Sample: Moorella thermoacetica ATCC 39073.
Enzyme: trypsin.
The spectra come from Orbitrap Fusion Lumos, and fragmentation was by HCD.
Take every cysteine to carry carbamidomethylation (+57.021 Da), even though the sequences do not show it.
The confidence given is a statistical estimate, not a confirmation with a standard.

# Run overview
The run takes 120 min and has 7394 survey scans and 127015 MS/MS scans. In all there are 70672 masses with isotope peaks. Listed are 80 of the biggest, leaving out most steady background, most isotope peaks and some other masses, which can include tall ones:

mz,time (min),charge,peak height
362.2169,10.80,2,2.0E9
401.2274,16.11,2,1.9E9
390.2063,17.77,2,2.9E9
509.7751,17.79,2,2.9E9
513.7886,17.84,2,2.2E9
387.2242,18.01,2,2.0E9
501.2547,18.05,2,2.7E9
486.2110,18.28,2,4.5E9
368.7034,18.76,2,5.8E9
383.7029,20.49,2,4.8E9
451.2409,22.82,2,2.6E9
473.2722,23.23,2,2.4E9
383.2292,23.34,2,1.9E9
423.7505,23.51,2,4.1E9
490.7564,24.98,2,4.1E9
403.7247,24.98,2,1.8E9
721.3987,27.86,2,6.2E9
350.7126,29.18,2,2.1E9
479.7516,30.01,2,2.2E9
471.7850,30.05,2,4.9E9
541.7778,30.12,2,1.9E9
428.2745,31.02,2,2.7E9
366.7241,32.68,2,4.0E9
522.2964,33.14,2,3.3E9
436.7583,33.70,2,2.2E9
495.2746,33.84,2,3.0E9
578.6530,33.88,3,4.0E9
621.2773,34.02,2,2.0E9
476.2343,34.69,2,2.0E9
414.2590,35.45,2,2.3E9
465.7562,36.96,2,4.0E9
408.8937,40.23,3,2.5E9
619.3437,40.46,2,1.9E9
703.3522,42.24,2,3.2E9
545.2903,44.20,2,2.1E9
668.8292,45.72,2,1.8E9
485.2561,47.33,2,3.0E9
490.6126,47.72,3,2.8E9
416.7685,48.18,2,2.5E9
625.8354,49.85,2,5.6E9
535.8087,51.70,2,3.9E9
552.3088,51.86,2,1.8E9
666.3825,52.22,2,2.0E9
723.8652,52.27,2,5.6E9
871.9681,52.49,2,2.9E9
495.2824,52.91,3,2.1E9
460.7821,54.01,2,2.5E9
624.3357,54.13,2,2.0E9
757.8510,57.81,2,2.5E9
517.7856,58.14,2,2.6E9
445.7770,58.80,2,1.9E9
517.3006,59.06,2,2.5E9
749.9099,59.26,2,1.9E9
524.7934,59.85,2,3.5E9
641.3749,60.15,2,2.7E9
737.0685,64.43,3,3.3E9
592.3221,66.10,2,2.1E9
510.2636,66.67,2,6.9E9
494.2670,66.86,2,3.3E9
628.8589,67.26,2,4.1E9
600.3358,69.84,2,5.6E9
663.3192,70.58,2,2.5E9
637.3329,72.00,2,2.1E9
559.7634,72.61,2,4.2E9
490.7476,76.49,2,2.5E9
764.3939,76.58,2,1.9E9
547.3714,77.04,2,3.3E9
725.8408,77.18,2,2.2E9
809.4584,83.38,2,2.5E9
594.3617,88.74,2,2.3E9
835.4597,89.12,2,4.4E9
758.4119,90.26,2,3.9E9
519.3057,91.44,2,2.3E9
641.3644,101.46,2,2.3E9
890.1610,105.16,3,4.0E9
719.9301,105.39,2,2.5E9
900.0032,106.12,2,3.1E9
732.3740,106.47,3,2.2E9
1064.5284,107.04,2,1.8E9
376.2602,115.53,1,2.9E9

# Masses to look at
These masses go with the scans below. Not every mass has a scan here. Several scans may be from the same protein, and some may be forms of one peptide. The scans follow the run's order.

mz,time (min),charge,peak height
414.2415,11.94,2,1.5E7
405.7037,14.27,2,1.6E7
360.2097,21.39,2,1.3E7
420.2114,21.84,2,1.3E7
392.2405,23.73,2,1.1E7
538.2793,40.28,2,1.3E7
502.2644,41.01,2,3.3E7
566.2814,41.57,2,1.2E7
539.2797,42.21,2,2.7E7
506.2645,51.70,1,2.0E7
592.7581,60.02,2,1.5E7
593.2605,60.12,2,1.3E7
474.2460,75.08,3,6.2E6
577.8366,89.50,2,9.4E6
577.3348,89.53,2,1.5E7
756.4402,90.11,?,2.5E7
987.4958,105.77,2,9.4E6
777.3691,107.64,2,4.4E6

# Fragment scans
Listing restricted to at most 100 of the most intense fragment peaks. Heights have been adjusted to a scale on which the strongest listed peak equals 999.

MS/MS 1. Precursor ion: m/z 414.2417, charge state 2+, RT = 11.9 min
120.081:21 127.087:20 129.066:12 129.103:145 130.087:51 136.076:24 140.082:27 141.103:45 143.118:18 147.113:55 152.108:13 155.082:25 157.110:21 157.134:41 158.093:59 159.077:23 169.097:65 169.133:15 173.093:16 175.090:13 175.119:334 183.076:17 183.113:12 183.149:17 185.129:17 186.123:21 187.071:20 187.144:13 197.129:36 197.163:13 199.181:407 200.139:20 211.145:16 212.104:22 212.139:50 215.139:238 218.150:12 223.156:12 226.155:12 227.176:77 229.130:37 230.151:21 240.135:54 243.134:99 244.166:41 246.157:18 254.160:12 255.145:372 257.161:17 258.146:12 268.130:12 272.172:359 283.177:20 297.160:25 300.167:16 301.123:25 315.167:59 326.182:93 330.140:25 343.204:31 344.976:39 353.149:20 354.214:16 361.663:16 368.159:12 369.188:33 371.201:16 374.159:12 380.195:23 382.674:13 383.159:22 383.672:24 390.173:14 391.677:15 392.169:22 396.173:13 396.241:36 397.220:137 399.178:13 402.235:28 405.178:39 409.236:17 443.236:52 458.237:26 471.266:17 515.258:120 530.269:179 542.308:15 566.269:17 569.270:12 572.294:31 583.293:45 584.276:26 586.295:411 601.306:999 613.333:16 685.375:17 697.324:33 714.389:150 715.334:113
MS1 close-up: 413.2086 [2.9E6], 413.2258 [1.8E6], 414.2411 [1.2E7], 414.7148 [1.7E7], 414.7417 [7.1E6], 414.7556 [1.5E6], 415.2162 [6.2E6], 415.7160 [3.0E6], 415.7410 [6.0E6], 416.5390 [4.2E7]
Best match: IIASGNPR
Chance of being right: 99%
Identified fragments:
| m/z | ion |
|---|---|
| 175.12 | y1 |
| 272.17 | y2 |
| 443.24 | y4 |
| 530.27 | y5 |
| 601.31 | y6 |
| 714.39 | y7 |
| 227.18 | b2 |
| 157.11 | y1-H2O |
| 158.09 | y1-NH3 |
| 254.16 | y2-H2O |
| 255.15 | y2-NH3 |
| 369.19 | y3-NH3 |
| 583.29 | y6-H2O |
| 584.28 | y6-NH3 |
| 199.18 | a2 |
| 157.13 | internal IA-CO |
| 159.08 | internal AS |
| 185.13 | internal IA |
| 212.10 | internal NP |
| 330.14 | internal ASGN |

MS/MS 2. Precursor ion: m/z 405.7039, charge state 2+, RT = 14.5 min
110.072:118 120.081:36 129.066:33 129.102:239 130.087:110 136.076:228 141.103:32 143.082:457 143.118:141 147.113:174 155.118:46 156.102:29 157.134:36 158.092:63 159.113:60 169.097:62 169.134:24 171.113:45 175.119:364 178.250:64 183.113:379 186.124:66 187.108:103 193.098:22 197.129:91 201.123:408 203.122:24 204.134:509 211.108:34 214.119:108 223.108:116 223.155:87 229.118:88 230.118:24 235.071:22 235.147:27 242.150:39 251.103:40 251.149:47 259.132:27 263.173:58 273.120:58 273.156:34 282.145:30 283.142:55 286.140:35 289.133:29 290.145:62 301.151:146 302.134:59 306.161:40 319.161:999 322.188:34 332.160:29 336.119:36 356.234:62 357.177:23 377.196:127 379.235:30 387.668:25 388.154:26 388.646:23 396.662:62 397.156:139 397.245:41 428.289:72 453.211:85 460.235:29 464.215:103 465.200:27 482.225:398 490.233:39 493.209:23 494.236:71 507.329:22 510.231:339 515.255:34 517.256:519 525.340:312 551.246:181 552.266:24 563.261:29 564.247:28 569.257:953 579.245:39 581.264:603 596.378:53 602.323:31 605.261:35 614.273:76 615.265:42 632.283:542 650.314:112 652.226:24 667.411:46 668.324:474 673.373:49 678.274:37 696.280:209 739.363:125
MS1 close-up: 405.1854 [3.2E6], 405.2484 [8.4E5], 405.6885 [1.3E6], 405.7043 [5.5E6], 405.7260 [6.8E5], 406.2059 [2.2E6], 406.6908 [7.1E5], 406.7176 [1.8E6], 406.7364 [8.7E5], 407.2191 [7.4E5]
Best match: AAFEASSK
Chance of being right: 65%
Identified fragments:
| m/z | ion |
|---|---|
| 147.11 | y1 |
| 668.32 | y6 |
| 739.36 | y7 |
| 143.08 | b2 |
| 490.23 | b5 |
| 129.10 | y1-H2O |
| 130.09 | y1-NH3 |
| 650.31 | y6-H2O |
| 120.08 | imm(F) |

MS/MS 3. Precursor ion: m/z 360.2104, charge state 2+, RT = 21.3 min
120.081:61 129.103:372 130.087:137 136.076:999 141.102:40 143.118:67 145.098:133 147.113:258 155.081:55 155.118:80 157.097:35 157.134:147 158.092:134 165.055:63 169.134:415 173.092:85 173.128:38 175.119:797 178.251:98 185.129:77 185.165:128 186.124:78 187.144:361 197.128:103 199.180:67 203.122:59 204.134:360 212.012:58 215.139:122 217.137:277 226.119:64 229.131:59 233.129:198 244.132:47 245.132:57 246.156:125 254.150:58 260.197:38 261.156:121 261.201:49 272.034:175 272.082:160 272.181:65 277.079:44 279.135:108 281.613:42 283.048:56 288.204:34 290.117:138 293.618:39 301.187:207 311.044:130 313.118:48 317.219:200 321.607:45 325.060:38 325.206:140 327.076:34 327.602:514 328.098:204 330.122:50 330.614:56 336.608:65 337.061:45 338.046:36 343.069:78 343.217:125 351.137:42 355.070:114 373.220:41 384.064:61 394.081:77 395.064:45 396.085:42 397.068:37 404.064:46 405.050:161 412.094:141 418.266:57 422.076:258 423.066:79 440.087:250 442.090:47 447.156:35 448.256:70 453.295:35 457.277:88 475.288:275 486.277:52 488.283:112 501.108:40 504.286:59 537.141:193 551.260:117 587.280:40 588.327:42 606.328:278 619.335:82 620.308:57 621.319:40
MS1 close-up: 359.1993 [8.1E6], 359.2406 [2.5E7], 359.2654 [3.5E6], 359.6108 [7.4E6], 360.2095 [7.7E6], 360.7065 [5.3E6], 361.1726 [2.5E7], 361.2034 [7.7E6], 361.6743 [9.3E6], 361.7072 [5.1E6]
Best match: IMGTLGK
Chance of being right: 99%
Identified fragments:
| m/z | ion |
|---|---|
| 147.11 | y1 |
| 204.13 | y2 |
| 317.22 | y3 |
| 418.27 | y4 |
| 475.29 | y5 |
| 606.33 | y6 |
| 245.13 | b2 |
| 129.10 | y1-H2O |
| 130.09 | y1-NH3 |
| 186.12 | y2-H2O |
| 457.28 | y5-H2O |
| 217.14 | a2 |

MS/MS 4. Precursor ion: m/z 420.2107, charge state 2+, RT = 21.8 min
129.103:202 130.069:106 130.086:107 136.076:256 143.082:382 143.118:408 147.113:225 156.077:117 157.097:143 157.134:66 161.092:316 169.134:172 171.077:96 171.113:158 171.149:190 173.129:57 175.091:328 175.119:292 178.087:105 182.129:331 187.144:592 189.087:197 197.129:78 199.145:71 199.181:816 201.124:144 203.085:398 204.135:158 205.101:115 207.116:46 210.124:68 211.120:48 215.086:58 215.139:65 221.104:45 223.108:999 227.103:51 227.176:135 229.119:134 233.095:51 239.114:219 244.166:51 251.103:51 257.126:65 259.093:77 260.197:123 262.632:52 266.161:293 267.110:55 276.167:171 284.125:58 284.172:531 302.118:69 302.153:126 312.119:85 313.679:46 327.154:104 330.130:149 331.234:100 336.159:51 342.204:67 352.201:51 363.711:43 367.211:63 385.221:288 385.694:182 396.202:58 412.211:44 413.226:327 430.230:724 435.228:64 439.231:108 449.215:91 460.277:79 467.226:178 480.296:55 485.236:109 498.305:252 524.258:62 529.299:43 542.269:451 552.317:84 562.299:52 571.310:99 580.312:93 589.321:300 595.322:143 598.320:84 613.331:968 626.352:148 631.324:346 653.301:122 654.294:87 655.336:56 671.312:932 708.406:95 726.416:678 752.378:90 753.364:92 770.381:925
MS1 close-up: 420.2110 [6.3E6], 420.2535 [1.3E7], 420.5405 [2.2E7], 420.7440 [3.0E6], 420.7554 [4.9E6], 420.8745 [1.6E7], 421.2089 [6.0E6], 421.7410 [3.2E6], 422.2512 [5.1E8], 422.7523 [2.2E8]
Best match: SYEEALK
Chance of being right: 90%
Identified fragments:
| m/z | ion |
|---|---|
| 147.11 | y1 |
| 260.20 | y2 |
| 331.23 | y3 |
| 460.28 | y4 |
| 589.32 | y5 |
| 752.38 | y6 |
| 251.10 | b2 |
| 129.10 | y1-H2O |
| 130.09 | y1-NH3 |
| 571.31 | y5-H2O |
| 233.10 | b2-H2O |
| 223.11 | a2 |
| 136.08 | imm(Y) |
Probable second peptide in the scan: STMAVVEEHTR, charge 3, m/z 420.54; its peaks: y1 175.12, b2 189.09, y2 276.17, y3 413.23, y4 542.27, y5 671.31, y6 770.38

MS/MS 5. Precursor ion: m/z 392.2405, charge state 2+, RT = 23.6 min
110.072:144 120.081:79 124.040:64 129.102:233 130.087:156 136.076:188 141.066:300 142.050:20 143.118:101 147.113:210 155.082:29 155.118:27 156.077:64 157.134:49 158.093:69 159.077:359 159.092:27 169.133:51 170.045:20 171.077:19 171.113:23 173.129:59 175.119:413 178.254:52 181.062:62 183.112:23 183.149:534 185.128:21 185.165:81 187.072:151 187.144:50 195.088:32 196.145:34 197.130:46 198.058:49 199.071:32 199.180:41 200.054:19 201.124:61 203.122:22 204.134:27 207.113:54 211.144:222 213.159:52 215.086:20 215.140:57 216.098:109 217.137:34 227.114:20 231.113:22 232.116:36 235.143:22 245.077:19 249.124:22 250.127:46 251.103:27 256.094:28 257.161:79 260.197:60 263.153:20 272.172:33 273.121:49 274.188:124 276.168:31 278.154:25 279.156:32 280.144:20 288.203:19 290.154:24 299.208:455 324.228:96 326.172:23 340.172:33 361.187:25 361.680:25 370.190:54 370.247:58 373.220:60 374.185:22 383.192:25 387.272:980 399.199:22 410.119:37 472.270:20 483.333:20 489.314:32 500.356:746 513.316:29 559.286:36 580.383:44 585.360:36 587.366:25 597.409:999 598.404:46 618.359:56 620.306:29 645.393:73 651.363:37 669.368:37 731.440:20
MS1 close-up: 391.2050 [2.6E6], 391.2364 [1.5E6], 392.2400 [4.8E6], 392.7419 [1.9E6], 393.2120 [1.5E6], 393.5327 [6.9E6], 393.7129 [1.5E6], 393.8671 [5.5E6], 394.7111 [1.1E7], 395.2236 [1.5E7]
Best match: GEPIIVR
Chance of being right: 95%
Identified fragments:
| m/z | ion |
|---|---|
| 175.12 | y1 |
| 274.19 | y2 |
| 387.27 | y3 |
| 500.36 | y4 |
| 597.41 | y5 |
| 299.21 | y5++ |
| 187.07 | b2 |
| 158.09 | y1-NH3 |
| 257.16 | y2-NH3 |
| 370.25 | y3-NH3 |
| 483.33 | y4-NH3 |
| 580.38 | y5-NH3 |
| 159.08 | a2 |
| 183.15 | internal PI-CO |
| 185.17 | internal IV-CO |
| 211.14 | internal PI |
| 213.16 | internal IV |
| 324.23 | internal PII |

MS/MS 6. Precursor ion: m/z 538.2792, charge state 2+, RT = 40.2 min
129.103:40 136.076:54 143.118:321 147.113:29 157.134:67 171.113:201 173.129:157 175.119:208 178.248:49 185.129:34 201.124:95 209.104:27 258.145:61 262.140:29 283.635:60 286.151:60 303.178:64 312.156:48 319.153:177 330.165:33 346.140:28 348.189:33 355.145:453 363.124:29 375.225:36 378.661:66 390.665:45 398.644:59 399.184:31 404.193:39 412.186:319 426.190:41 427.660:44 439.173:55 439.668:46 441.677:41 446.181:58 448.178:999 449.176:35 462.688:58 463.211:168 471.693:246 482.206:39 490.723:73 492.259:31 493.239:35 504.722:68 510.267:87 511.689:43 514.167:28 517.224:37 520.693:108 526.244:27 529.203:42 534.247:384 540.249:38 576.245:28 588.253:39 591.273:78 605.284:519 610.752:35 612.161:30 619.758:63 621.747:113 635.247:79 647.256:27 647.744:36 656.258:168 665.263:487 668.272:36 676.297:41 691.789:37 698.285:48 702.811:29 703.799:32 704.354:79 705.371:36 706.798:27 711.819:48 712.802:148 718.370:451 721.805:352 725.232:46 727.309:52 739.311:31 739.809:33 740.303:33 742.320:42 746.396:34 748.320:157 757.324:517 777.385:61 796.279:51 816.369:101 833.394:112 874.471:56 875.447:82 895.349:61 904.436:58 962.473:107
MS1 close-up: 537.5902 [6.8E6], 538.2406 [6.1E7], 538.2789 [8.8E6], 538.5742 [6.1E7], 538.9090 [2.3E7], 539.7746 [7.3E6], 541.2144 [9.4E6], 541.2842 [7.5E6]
Best match: LSEEEIIDK
Chance of being right: 90%
Identified fragments:
| m/z | ion |
|---|---|
| 147.11 | y1 |
| 262.14 | y2 |
| 375.23 | y3 |
| 746.40 | y6 |
| 875.45 | y7 |
| 962.47 | y8 |
| 201.12 | b2 |
| 330.17 | b3 |
| 588.25 | b5 |
| 129.10 | y1-H2O |
| 312.16 | b3-H2O |
| 173.13 | a2 |

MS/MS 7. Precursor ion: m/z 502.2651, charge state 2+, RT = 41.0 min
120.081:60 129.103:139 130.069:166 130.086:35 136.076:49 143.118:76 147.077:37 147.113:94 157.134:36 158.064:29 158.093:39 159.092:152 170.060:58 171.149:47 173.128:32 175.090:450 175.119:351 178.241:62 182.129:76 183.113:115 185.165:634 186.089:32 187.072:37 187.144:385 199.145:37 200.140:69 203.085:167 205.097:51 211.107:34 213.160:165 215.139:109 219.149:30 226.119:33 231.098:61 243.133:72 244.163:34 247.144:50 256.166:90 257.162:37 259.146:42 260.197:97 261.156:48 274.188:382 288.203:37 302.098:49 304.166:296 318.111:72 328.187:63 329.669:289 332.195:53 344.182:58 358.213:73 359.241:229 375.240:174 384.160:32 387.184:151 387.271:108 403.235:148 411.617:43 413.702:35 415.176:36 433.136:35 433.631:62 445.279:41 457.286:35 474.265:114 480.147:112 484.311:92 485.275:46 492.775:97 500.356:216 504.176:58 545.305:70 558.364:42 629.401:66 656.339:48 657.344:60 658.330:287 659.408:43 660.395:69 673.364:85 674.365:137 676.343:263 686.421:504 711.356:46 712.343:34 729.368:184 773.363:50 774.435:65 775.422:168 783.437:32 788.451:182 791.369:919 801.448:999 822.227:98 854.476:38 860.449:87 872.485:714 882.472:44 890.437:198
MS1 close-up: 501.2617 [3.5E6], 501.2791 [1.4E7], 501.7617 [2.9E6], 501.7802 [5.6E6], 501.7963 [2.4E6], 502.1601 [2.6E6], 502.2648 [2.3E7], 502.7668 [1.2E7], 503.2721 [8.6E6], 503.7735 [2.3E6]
Best match: MADGEILVR
Chance of being right: 99%
Identified fragments:
| m/z | ion |
|---|---|
| 175.12 | y1 |
| 274.19 | y2 |
| 387.27 | y3 |
| 500.36 | y4 |
| 629.40 | y5 |
| 686.42 | y6 |
| 801.45 | y7 |
| 872.49 | y8 |
| 203.09 | b2 |
| 318.11 | b3 |
| 504.18 | b5 |
| 158.09 | y1-NH3 |
| 257.16 | y2-NH3 |
| 783.44 | y7-H2O |
| 854.48 | y8-H2O |
| 175.09 | a2 |
| 302.10 | internal DGE |
Probable second peptide in the scan: TITEIIANK, charge 2, m/z 501.80; its peaks: y1 147.11, b2 215.14, y2 261.16, y3 332.20, y4 445.28, y5 558.36, y7 788.45

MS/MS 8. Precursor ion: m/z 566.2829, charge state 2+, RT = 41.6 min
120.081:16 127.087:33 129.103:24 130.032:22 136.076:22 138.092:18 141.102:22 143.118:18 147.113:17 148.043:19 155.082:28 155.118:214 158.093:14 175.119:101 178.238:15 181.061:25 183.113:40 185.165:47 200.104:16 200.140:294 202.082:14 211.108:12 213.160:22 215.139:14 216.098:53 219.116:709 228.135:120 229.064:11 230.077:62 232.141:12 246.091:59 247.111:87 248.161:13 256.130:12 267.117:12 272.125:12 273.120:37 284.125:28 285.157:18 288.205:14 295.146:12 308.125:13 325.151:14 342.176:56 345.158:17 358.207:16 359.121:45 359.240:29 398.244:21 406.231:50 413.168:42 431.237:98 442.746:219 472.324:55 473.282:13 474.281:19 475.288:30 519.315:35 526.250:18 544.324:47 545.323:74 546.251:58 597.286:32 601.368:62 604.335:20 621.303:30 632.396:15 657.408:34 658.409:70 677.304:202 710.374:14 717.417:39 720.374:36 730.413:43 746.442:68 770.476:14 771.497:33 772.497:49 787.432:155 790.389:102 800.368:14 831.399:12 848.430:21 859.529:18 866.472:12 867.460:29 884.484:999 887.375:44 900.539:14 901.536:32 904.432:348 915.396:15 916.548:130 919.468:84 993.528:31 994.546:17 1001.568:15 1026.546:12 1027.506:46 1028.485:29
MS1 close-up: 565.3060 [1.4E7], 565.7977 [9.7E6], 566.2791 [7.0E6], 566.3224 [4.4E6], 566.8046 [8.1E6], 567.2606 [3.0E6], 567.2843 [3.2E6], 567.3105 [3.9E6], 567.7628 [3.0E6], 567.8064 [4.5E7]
Best match: NINIMDAQGR
Chance of being right: 99%
Identified fragments:
| m/z | ion |
|---|---|
| 175.12 | y1 |
| 232.14 | y2 |
| 431.24 | y4 |
| 677.30 | y6 |
| 790.39 | y7 |
| 904.43 | y8 |
| 228.14 | b2 |
| 342.18 | b3 |
| 158.09 | y1-NH3 |
| 211.11 | b2-NH3 |
| 325.15 | b3-NH3 |
| 200.14 | a2 |
Probable second peptide in the scan: SQGINIITGTK, charge 2, m/z 566.32; its peaks: y1 147.11, b2 216.10, y2 248.16, b3 273.12, y4 406.23, y5 519.32, y6 632.40, y7 746.44, y8 859.53, b9 884.48, y9 916.55

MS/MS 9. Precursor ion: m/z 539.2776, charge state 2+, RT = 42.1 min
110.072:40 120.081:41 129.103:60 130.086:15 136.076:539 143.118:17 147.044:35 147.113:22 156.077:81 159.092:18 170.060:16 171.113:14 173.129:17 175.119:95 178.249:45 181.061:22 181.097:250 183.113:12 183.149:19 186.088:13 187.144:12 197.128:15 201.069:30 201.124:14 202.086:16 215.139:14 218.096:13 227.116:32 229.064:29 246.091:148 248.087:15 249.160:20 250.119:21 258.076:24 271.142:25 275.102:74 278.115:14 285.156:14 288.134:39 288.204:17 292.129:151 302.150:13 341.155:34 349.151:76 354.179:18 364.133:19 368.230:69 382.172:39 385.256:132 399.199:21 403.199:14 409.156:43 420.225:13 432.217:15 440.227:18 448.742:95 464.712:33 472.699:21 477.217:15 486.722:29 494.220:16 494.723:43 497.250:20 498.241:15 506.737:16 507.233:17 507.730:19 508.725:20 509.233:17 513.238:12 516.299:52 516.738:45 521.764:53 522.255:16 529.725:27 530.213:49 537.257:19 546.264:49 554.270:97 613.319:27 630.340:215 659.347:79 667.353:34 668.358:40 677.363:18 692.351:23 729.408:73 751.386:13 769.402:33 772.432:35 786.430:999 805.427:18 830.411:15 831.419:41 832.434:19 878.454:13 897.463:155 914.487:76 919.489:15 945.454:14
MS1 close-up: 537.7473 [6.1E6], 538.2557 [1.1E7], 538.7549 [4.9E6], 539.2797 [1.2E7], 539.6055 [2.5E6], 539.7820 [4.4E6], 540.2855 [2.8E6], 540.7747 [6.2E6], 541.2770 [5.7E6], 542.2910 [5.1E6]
Best match: YQGVNMPIR
Chance of being right: 99%
Identified fragments:
| m/z | ion |
|---|---|
| 175.12 | y1 |
| 288.20 | y2 |
| 385.26 | y3 |
| 516.30 | y4 |
| 630.34 | y5 |
| 729.41 | y6 |
| 786.43 | y7 |
| 914.49 | y8 |
| 292.13 | b2 |
| 349.15 | b3 |
| 368.23 | y3-NH3 |
| 613.32 | y5-NH3 |
| 769.40 | y7-NH3 |
| 897.46 | y8-NH3 |
| 275.10 | b2-NH3 |
| 186.09 | internal QG |
| 218.10 | internal NM-CO |
| 246.09 | internal NM |
| 271.14 | internal GVN |
| 285.16 | internal QGV |
| 399.20 | internal QGVN |
| 136.08 | imm(Y) |

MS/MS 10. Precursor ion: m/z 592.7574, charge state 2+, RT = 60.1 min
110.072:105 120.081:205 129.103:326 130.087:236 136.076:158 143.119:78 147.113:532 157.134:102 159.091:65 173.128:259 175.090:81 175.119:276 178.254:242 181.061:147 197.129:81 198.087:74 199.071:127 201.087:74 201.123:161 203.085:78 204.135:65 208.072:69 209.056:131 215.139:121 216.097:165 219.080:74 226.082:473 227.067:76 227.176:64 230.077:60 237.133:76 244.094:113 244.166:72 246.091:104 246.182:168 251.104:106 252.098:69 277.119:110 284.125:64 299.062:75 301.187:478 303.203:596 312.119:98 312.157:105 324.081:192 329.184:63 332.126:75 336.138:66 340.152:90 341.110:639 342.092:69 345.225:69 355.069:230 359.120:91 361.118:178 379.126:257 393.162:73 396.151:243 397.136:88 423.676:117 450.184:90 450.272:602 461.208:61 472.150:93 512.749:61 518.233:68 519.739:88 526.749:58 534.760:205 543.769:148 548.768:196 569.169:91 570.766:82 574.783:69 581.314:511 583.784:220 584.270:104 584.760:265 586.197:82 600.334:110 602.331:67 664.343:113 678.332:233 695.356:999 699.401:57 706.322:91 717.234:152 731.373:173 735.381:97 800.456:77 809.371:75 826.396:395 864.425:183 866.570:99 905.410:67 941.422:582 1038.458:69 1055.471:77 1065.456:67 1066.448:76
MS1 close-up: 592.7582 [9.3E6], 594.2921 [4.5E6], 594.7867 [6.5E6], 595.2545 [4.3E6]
Best match: ENDMNMFGVK
Chance of being right: 99%
Identified fragments:
| m/z | ion |
|---|---|
| 147.11 | y1 |
| 246.18 | y2 |
| 303.20 | y3 |
| 450.27 | y4 |
| 581.31 | y5 |
| 695.36 | y6 |
| 826.40 | y7 |
| 941.42 | y8 |
| 1055.47 | y9 |
| 244.09 | b2 |
| 359.12 | b3 |
| 129.10 | y1-H2O |
| 130.09 | y1-NH3 |
| 678.33 | y6-NH3 |
| 809.37 | y7-NH3 |
| 226.08 | b2-H2O |
| 227.07 | b2-NH3 |
| 341.11 | b3-H2O |
| 342.09 | b3-NH3 |
| 472.15 | b4-H2O |
| 586.20 | b5-H2O |
| 717.23 | b6-H2O |
| 216.10 | a2 |
| 230.08 | internal ND |
| 246.09 | internal MN |
| 336.14 | internal MFG |
| 361.12 | internal NDM |
| 393.16 | internal NMF |
| 450.18 | internal NMFG |
| 120.08 | imm(F) |
Probable second peptide in the scan: VHLGQEAEITVDALPGK, charge 3, m/z 592.99; its peaks: y2 204.14, b2 237.13, y3 301.19, y6 600.33, b6 664.34, y7 699.40, b7 735.38, y8 800.46, b8 864.43

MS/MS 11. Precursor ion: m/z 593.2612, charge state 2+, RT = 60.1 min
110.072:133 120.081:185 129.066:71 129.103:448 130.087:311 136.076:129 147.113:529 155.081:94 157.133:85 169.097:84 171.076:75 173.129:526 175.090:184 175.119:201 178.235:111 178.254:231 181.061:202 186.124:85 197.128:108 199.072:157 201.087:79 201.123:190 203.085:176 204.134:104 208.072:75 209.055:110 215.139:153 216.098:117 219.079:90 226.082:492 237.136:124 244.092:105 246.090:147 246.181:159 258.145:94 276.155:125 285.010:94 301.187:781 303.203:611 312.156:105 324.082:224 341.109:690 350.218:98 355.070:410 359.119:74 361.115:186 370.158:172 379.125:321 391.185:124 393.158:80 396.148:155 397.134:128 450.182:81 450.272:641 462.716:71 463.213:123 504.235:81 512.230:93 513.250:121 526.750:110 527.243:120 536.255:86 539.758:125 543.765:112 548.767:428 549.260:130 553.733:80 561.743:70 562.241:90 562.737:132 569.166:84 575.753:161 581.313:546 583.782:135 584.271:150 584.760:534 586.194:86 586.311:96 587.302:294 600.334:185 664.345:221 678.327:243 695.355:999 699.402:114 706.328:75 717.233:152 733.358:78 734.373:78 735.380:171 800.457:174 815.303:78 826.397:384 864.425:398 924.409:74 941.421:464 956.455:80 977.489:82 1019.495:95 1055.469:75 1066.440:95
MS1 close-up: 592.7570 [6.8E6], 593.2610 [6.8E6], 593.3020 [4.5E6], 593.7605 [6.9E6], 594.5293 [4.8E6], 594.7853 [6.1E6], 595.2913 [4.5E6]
Best match: ENDMNMFGVK isolated at M+1
Chance of being right: 99%
Identified fragments:
| m/z | ion |
|---|---|
| 147.11 | y1 |
| 246.18 | y2 |
| 303.20 | y3 |
| 450.27 | y4 |
| 581.31 | y5 |
| 695.36 | y6 |
| 826.40 | y7 |
| 941.42 | y8 |
| 1055.47 | y9 |
| 244.09 | b2 |
| 359.12 | b3 |
| 129.10 | y1-H2O |
| 130.09 | y1-NH3 |
| 678.33 | y6-NH3 |
| 226.08 | b2-H2O |
| 341.11 | b3-H2O |
| 586.19 | b5-H2O |
| 717.23 | b6-H2O |
| 216.10 | a2 |
| 393.16 | internal NMF |
| 450.18 | internal NMFG |
| 120.08 | imm(F) |

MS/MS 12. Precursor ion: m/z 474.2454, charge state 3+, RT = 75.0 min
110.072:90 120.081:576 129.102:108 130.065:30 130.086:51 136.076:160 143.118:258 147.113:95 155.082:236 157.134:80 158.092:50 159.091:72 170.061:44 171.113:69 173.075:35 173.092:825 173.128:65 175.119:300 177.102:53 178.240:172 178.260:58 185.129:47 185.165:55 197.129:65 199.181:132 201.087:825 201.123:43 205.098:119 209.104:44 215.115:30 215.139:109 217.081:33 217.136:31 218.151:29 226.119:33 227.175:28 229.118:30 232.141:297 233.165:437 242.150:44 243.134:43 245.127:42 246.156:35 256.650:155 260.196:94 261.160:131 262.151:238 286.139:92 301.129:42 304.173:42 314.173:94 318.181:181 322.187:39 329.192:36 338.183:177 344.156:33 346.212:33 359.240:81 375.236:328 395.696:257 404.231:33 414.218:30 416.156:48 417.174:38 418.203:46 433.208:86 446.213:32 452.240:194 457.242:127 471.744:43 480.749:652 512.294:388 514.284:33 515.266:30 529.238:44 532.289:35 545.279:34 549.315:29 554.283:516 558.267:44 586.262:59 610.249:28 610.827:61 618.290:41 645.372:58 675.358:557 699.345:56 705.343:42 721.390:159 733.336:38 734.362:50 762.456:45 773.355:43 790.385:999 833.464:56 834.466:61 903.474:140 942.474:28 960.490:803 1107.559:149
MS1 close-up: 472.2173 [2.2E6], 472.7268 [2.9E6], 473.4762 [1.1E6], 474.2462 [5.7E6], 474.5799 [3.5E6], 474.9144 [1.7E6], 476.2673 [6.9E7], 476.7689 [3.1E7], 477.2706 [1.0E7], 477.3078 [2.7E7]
Best match: AELFGIDYHISR
Chance of being right: 99%
Identified fragments:
| m/z | ion |
|---|---|
| 175.12 | y1 |
| 262.15 | y2 |
| 375.24 | y3 |
| 512.29 | y4 |
| 256.65 | y4++ |
| 675.36 | y5 |
| 338.18 | y5++ |
| 790.39 | y6 |
| 395.70 | y6++ |
| 903.47 | y7 |
| 452.24 | y7++ |
| 960.49 | y8 |
| 480.75 | y8++ |
| 1107.56 | y9 |
| 554.28 | y9++ |
| 610.83 | y10++ |
| 201.09 | b2 |
| 314.17 | b3 |
| 158.09 | y1-NH3 |
| 245.13 | y2-NH3 |
| 773.36 | y6-NH3 |
| 942.47 | y8-H2O |
| 471.74 | y8-H2O++ |
| 545.28 | y9-H2O++ |
| 173.09 | a2 |
| 143.12 | internal GI-CO |
| 171.11 | internal GI |
| 173.13 | internal IS-CO |
| 177.10 | internal FG-CO |
| 201.12 | internal IS |
| 205.10 | internal FG |
| 215.14 | internal EL-CO |
| 229.12 | internal ID |
| 233.17 | internal LF-CO |
| 243.13 | internal EL |
| 261.16 | internal LF |
| 286.14 | internal GID |
| 301.13 | internal YH |
| 318.18 | internal LFG |
| 416.16 | internal DYH |
| 433.21 | internal FGID |
| 529.24 | internal IDYH |
| 110.07 | imm(H) |
| 120.08 | imm(F) |
| 136.08 | imm(Y) |

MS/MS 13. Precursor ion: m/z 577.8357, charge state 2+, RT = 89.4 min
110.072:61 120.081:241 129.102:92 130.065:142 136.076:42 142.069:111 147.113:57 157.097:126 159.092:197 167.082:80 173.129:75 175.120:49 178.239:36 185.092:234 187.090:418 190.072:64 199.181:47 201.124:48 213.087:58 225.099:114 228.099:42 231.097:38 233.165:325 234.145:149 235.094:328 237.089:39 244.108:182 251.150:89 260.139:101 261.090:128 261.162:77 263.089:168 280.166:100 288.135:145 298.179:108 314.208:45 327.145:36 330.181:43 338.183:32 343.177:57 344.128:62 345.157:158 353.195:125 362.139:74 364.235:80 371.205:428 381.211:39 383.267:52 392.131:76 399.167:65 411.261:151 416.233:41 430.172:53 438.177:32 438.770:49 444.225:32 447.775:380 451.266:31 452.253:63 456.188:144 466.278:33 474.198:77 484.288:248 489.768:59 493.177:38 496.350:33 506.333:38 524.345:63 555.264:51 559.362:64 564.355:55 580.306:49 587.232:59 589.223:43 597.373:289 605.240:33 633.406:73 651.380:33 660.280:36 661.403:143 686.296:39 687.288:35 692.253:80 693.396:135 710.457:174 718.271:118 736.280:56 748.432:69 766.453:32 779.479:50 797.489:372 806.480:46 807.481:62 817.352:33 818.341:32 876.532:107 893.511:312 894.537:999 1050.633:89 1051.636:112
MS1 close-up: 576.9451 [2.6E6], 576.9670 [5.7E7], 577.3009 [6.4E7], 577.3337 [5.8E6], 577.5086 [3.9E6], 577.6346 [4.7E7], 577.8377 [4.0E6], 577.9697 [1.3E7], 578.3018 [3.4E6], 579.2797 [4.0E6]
Best match: FLSILQASFK isolated at M+1
Chance of being right: 90%
Identified fragments:
| m/z | ion |
|---|---|
| 147.11 | y1 |
| 381.21 | y3 |
| 452.25 | y4 |
| 580.31 | y5 |
| 693.40 | y6 |
| 806.48 | y7 |
| 893.51 | y8 |
| 261.16 | b2 |
| 129.10 | y1-H2O |
| 330.18 | b3-H2O |
| 233.17 | a2 |
| 120.08 | imm(F) |
| 807.48 | y7 M+1 |

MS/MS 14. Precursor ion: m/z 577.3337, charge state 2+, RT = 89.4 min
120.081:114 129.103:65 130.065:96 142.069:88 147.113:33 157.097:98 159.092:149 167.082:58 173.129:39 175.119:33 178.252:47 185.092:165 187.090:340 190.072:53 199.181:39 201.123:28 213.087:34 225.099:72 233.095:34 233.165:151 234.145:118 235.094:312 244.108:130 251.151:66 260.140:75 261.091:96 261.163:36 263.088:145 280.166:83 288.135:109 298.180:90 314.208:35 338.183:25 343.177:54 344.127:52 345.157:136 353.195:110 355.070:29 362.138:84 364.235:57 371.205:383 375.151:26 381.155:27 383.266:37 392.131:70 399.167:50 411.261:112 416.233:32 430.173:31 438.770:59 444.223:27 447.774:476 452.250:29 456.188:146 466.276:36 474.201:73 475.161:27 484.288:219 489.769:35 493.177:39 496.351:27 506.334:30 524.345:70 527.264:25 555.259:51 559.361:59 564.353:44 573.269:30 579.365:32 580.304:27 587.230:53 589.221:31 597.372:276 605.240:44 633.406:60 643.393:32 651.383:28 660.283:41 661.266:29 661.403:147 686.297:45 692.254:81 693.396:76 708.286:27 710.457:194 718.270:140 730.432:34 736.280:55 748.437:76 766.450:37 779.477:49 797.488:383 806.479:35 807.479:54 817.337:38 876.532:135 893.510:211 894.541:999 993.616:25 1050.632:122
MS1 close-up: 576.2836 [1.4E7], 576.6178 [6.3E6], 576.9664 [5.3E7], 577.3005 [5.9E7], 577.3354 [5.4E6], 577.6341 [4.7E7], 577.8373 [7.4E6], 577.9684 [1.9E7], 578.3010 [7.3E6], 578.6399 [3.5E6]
Best match: FLSILQASFK
Chance of being right: 90%
Identified fragments:
| m/z | ion |
|---|---|
| 147.11 | y1 |
| 452.25 | y4 |
| 580.30 | y5 |
| 693.40 | y6 |
| 806.48 | y7 |
| 893.51 | y8 |
| 261.16 | b2 |
| 129.10 | y1-H2O |
| 233.17 | a2 |
| 120.08 | imm(F) |

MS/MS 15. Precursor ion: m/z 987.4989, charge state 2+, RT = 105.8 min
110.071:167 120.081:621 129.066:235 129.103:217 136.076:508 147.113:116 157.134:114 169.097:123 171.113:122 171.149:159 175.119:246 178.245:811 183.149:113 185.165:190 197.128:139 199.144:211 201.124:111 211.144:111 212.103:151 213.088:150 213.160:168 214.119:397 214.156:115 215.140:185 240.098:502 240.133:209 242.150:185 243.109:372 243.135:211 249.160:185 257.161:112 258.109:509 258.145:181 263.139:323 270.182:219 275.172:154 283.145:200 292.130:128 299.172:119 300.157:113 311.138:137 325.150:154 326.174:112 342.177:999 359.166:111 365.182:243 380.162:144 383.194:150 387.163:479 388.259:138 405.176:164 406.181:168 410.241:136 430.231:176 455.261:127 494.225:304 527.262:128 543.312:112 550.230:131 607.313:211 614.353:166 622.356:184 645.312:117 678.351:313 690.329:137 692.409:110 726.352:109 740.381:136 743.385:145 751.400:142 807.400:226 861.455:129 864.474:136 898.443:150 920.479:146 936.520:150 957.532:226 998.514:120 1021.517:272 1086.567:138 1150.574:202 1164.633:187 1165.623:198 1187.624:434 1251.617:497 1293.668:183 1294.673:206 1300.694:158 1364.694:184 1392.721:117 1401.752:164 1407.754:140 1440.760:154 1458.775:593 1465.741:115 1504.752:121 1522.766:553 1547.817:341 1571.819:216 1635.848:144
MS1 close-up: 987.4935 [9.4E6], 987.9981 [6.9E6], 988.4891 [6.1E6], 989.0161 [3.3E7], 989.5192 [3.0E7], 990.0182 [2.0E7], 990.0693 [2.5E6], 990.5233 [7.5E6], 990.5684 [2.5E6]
Best match: EQFYLETQALESFIQK
Chance of being right: 99%
Identified fragments:
| m/z | ion |
|---|---|
| 147.11 | y1 |
| 275.17 | y2 |
| 388.26 | y3 |
| 622.36 | y5 |
| 751.40 | y6 |
| 864.47 | y7 |
| 1164.63 | y10 |
| 1293.67 | y11 |
| 258.11 | b2 |
| 405.18 | b3 |
| 129.10 | y1-H2O |
| 257.16 | y2-H2O |
| 258.15 | y2-NH3 |
| 240.10 | b2-H2O |
| 387.16 | b3-H2O |
| 550.23 | b4-H2O |
| 120.08 | imm(F) |
| 136.08 | imm(Y) |
| 1294.67 | y11 M+1 |

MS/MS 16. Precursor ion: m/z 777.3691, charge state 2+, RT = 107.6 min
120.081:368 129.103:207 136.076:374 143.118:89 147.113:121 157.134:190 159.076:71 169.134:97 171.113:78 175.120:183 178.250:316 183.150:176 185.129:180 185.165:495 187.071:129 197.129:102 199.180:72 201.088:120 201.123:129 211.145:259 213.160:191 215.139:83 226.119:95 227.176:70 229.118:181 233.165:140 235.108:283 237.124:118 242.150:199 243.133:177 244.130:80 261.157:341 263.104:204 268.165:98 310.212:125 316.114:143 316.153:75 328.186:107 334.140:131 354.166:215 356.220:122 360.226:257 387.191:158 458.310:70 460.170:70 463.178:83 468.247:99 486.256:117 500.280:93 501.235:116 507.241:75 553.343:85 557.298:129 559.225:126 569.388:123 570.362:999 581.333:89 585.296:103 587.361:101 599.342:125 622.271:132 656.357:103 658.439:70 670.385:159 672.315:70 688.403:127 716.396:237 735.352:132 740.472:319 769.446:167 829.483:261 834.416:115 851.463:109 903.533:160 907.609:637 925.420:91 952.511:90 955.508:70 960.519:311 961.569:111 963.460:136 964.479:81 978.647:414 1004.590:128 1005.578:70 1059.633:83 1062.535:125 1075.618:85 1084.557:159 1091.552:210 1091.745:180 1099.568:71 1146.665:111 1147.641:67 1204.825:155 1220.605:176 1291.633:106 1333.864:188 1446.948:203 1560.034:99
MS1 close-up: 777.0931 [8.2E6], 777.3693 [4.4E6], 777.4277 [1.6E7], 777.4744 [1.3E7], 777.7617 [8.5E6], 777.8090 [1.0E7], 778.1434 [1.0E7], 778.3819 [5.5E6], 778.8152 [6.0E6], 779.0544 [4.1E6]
Best match: DFAEMMIEEAVLR
Chance of being right: 99%
Identified fragments:
| m/z | ion |
|---|---|
| 175.12 | y1 |
| 458.31 | y4 |
| 587.36 | y5 |
| 716.40 | y6 |
| 829.48 | y7 |
| 960.52 | y8 |
| 1091.55 | y9 |
| 1220.61 | y10 |
| 1291.63 | y11 |
| 263.10 | b2 |
| 334.14 | b3 |
| 463.18 | b4 |
| 235.11 | a2 |
| 120.08 | imm(F) |
Probable second peptide in the scan: LASDLVAVGEEVAATYGIPIVNK, charge 3, m/z 777.09; its peaks: y1 147.11, b2 185.13, y2 261.16, y3 360.23, b4 387.19, y5 570.36, b6 599.34, y7 740.47, b8 769.45, y8 903.53, b10 955.51, y10 1075.62, b11 1084.56

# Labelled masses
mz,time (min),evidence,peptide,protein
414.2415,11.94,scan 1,IIASGNPR,"Transcriptional regulator, CdaR family (Q2RG03)"
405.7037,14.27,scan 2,AAFEASSK (uncertain),"Transcriptional regulator, CdaR family (Q2RG03), if the peptide is right"
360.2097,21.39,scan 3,IMGTLGK,"Transcriptional regulator, CdaR family (Q2RG03)"
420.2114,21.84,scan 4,SYEEALK,"Transcriptional regulator, CdaR family (Q2RG03)"
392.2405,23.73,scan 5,GEPIIVR,"Transcriptional regulator, CdaR family (Q2RG03)"
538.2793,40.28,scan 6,LSEEEIIDK,"Transcriptional regulator, CdaR family (Q2RG03)"
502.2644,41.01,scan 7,MADGEILVR,"Transcriptional regulator, CdaR family (Q2RG03)"
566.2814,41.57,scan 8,NINIMDAQGR,"Transcriptional regulator, CdaR family (Q2RG03)"
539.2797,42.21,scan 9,YQGVNMPIR,"Transcriptional regulator, CdaR family (Q2RG03)"
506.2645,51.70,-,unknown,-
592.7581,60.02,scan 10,ENDMNMFGVK,"Transcriptional regulator, CdaR family (Q2RG03)"
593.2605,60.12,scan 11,ENDMNMFGVK isolated at M+1,"Transcriptional regulator, CdaR family (Q2RG03)"
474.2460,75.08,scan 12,AELFGIDYHISR,"Transcriptional regulator, CdaR family (Q2RG03)"
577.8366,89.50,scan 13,FLSILQASFK isolated at M+1,"Transcriptional regulator, CdaR family (Q2RG03)"
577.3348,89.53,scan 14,FLSILQASFK,"Transcriptional regulator, CdaR family (Q2RG03)"
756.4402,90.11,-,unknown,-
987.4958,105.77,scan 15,EQFYLETQALESFIQK,"Transcriptional regulator, CdaR family (Q2RG03)"
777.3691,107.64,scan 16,DFAEMMIEEAVLR,"Transcriptional regulator, CdaR family (Q2RG03)"

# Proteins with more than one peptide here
- Scans 1, 3, 4, 5, 6, 7, 8, 9, 10, 11, 12, 13, 14, 15 and 16: 13 peptides of Transcriptional regulator, CdaR family (Moth_2351, Q2RG03). These scans cover residues 18-42, 58-83, 110-138, 146-166, 190-208 and 263-269 of its 390 residues. Scan 2 may belong here too.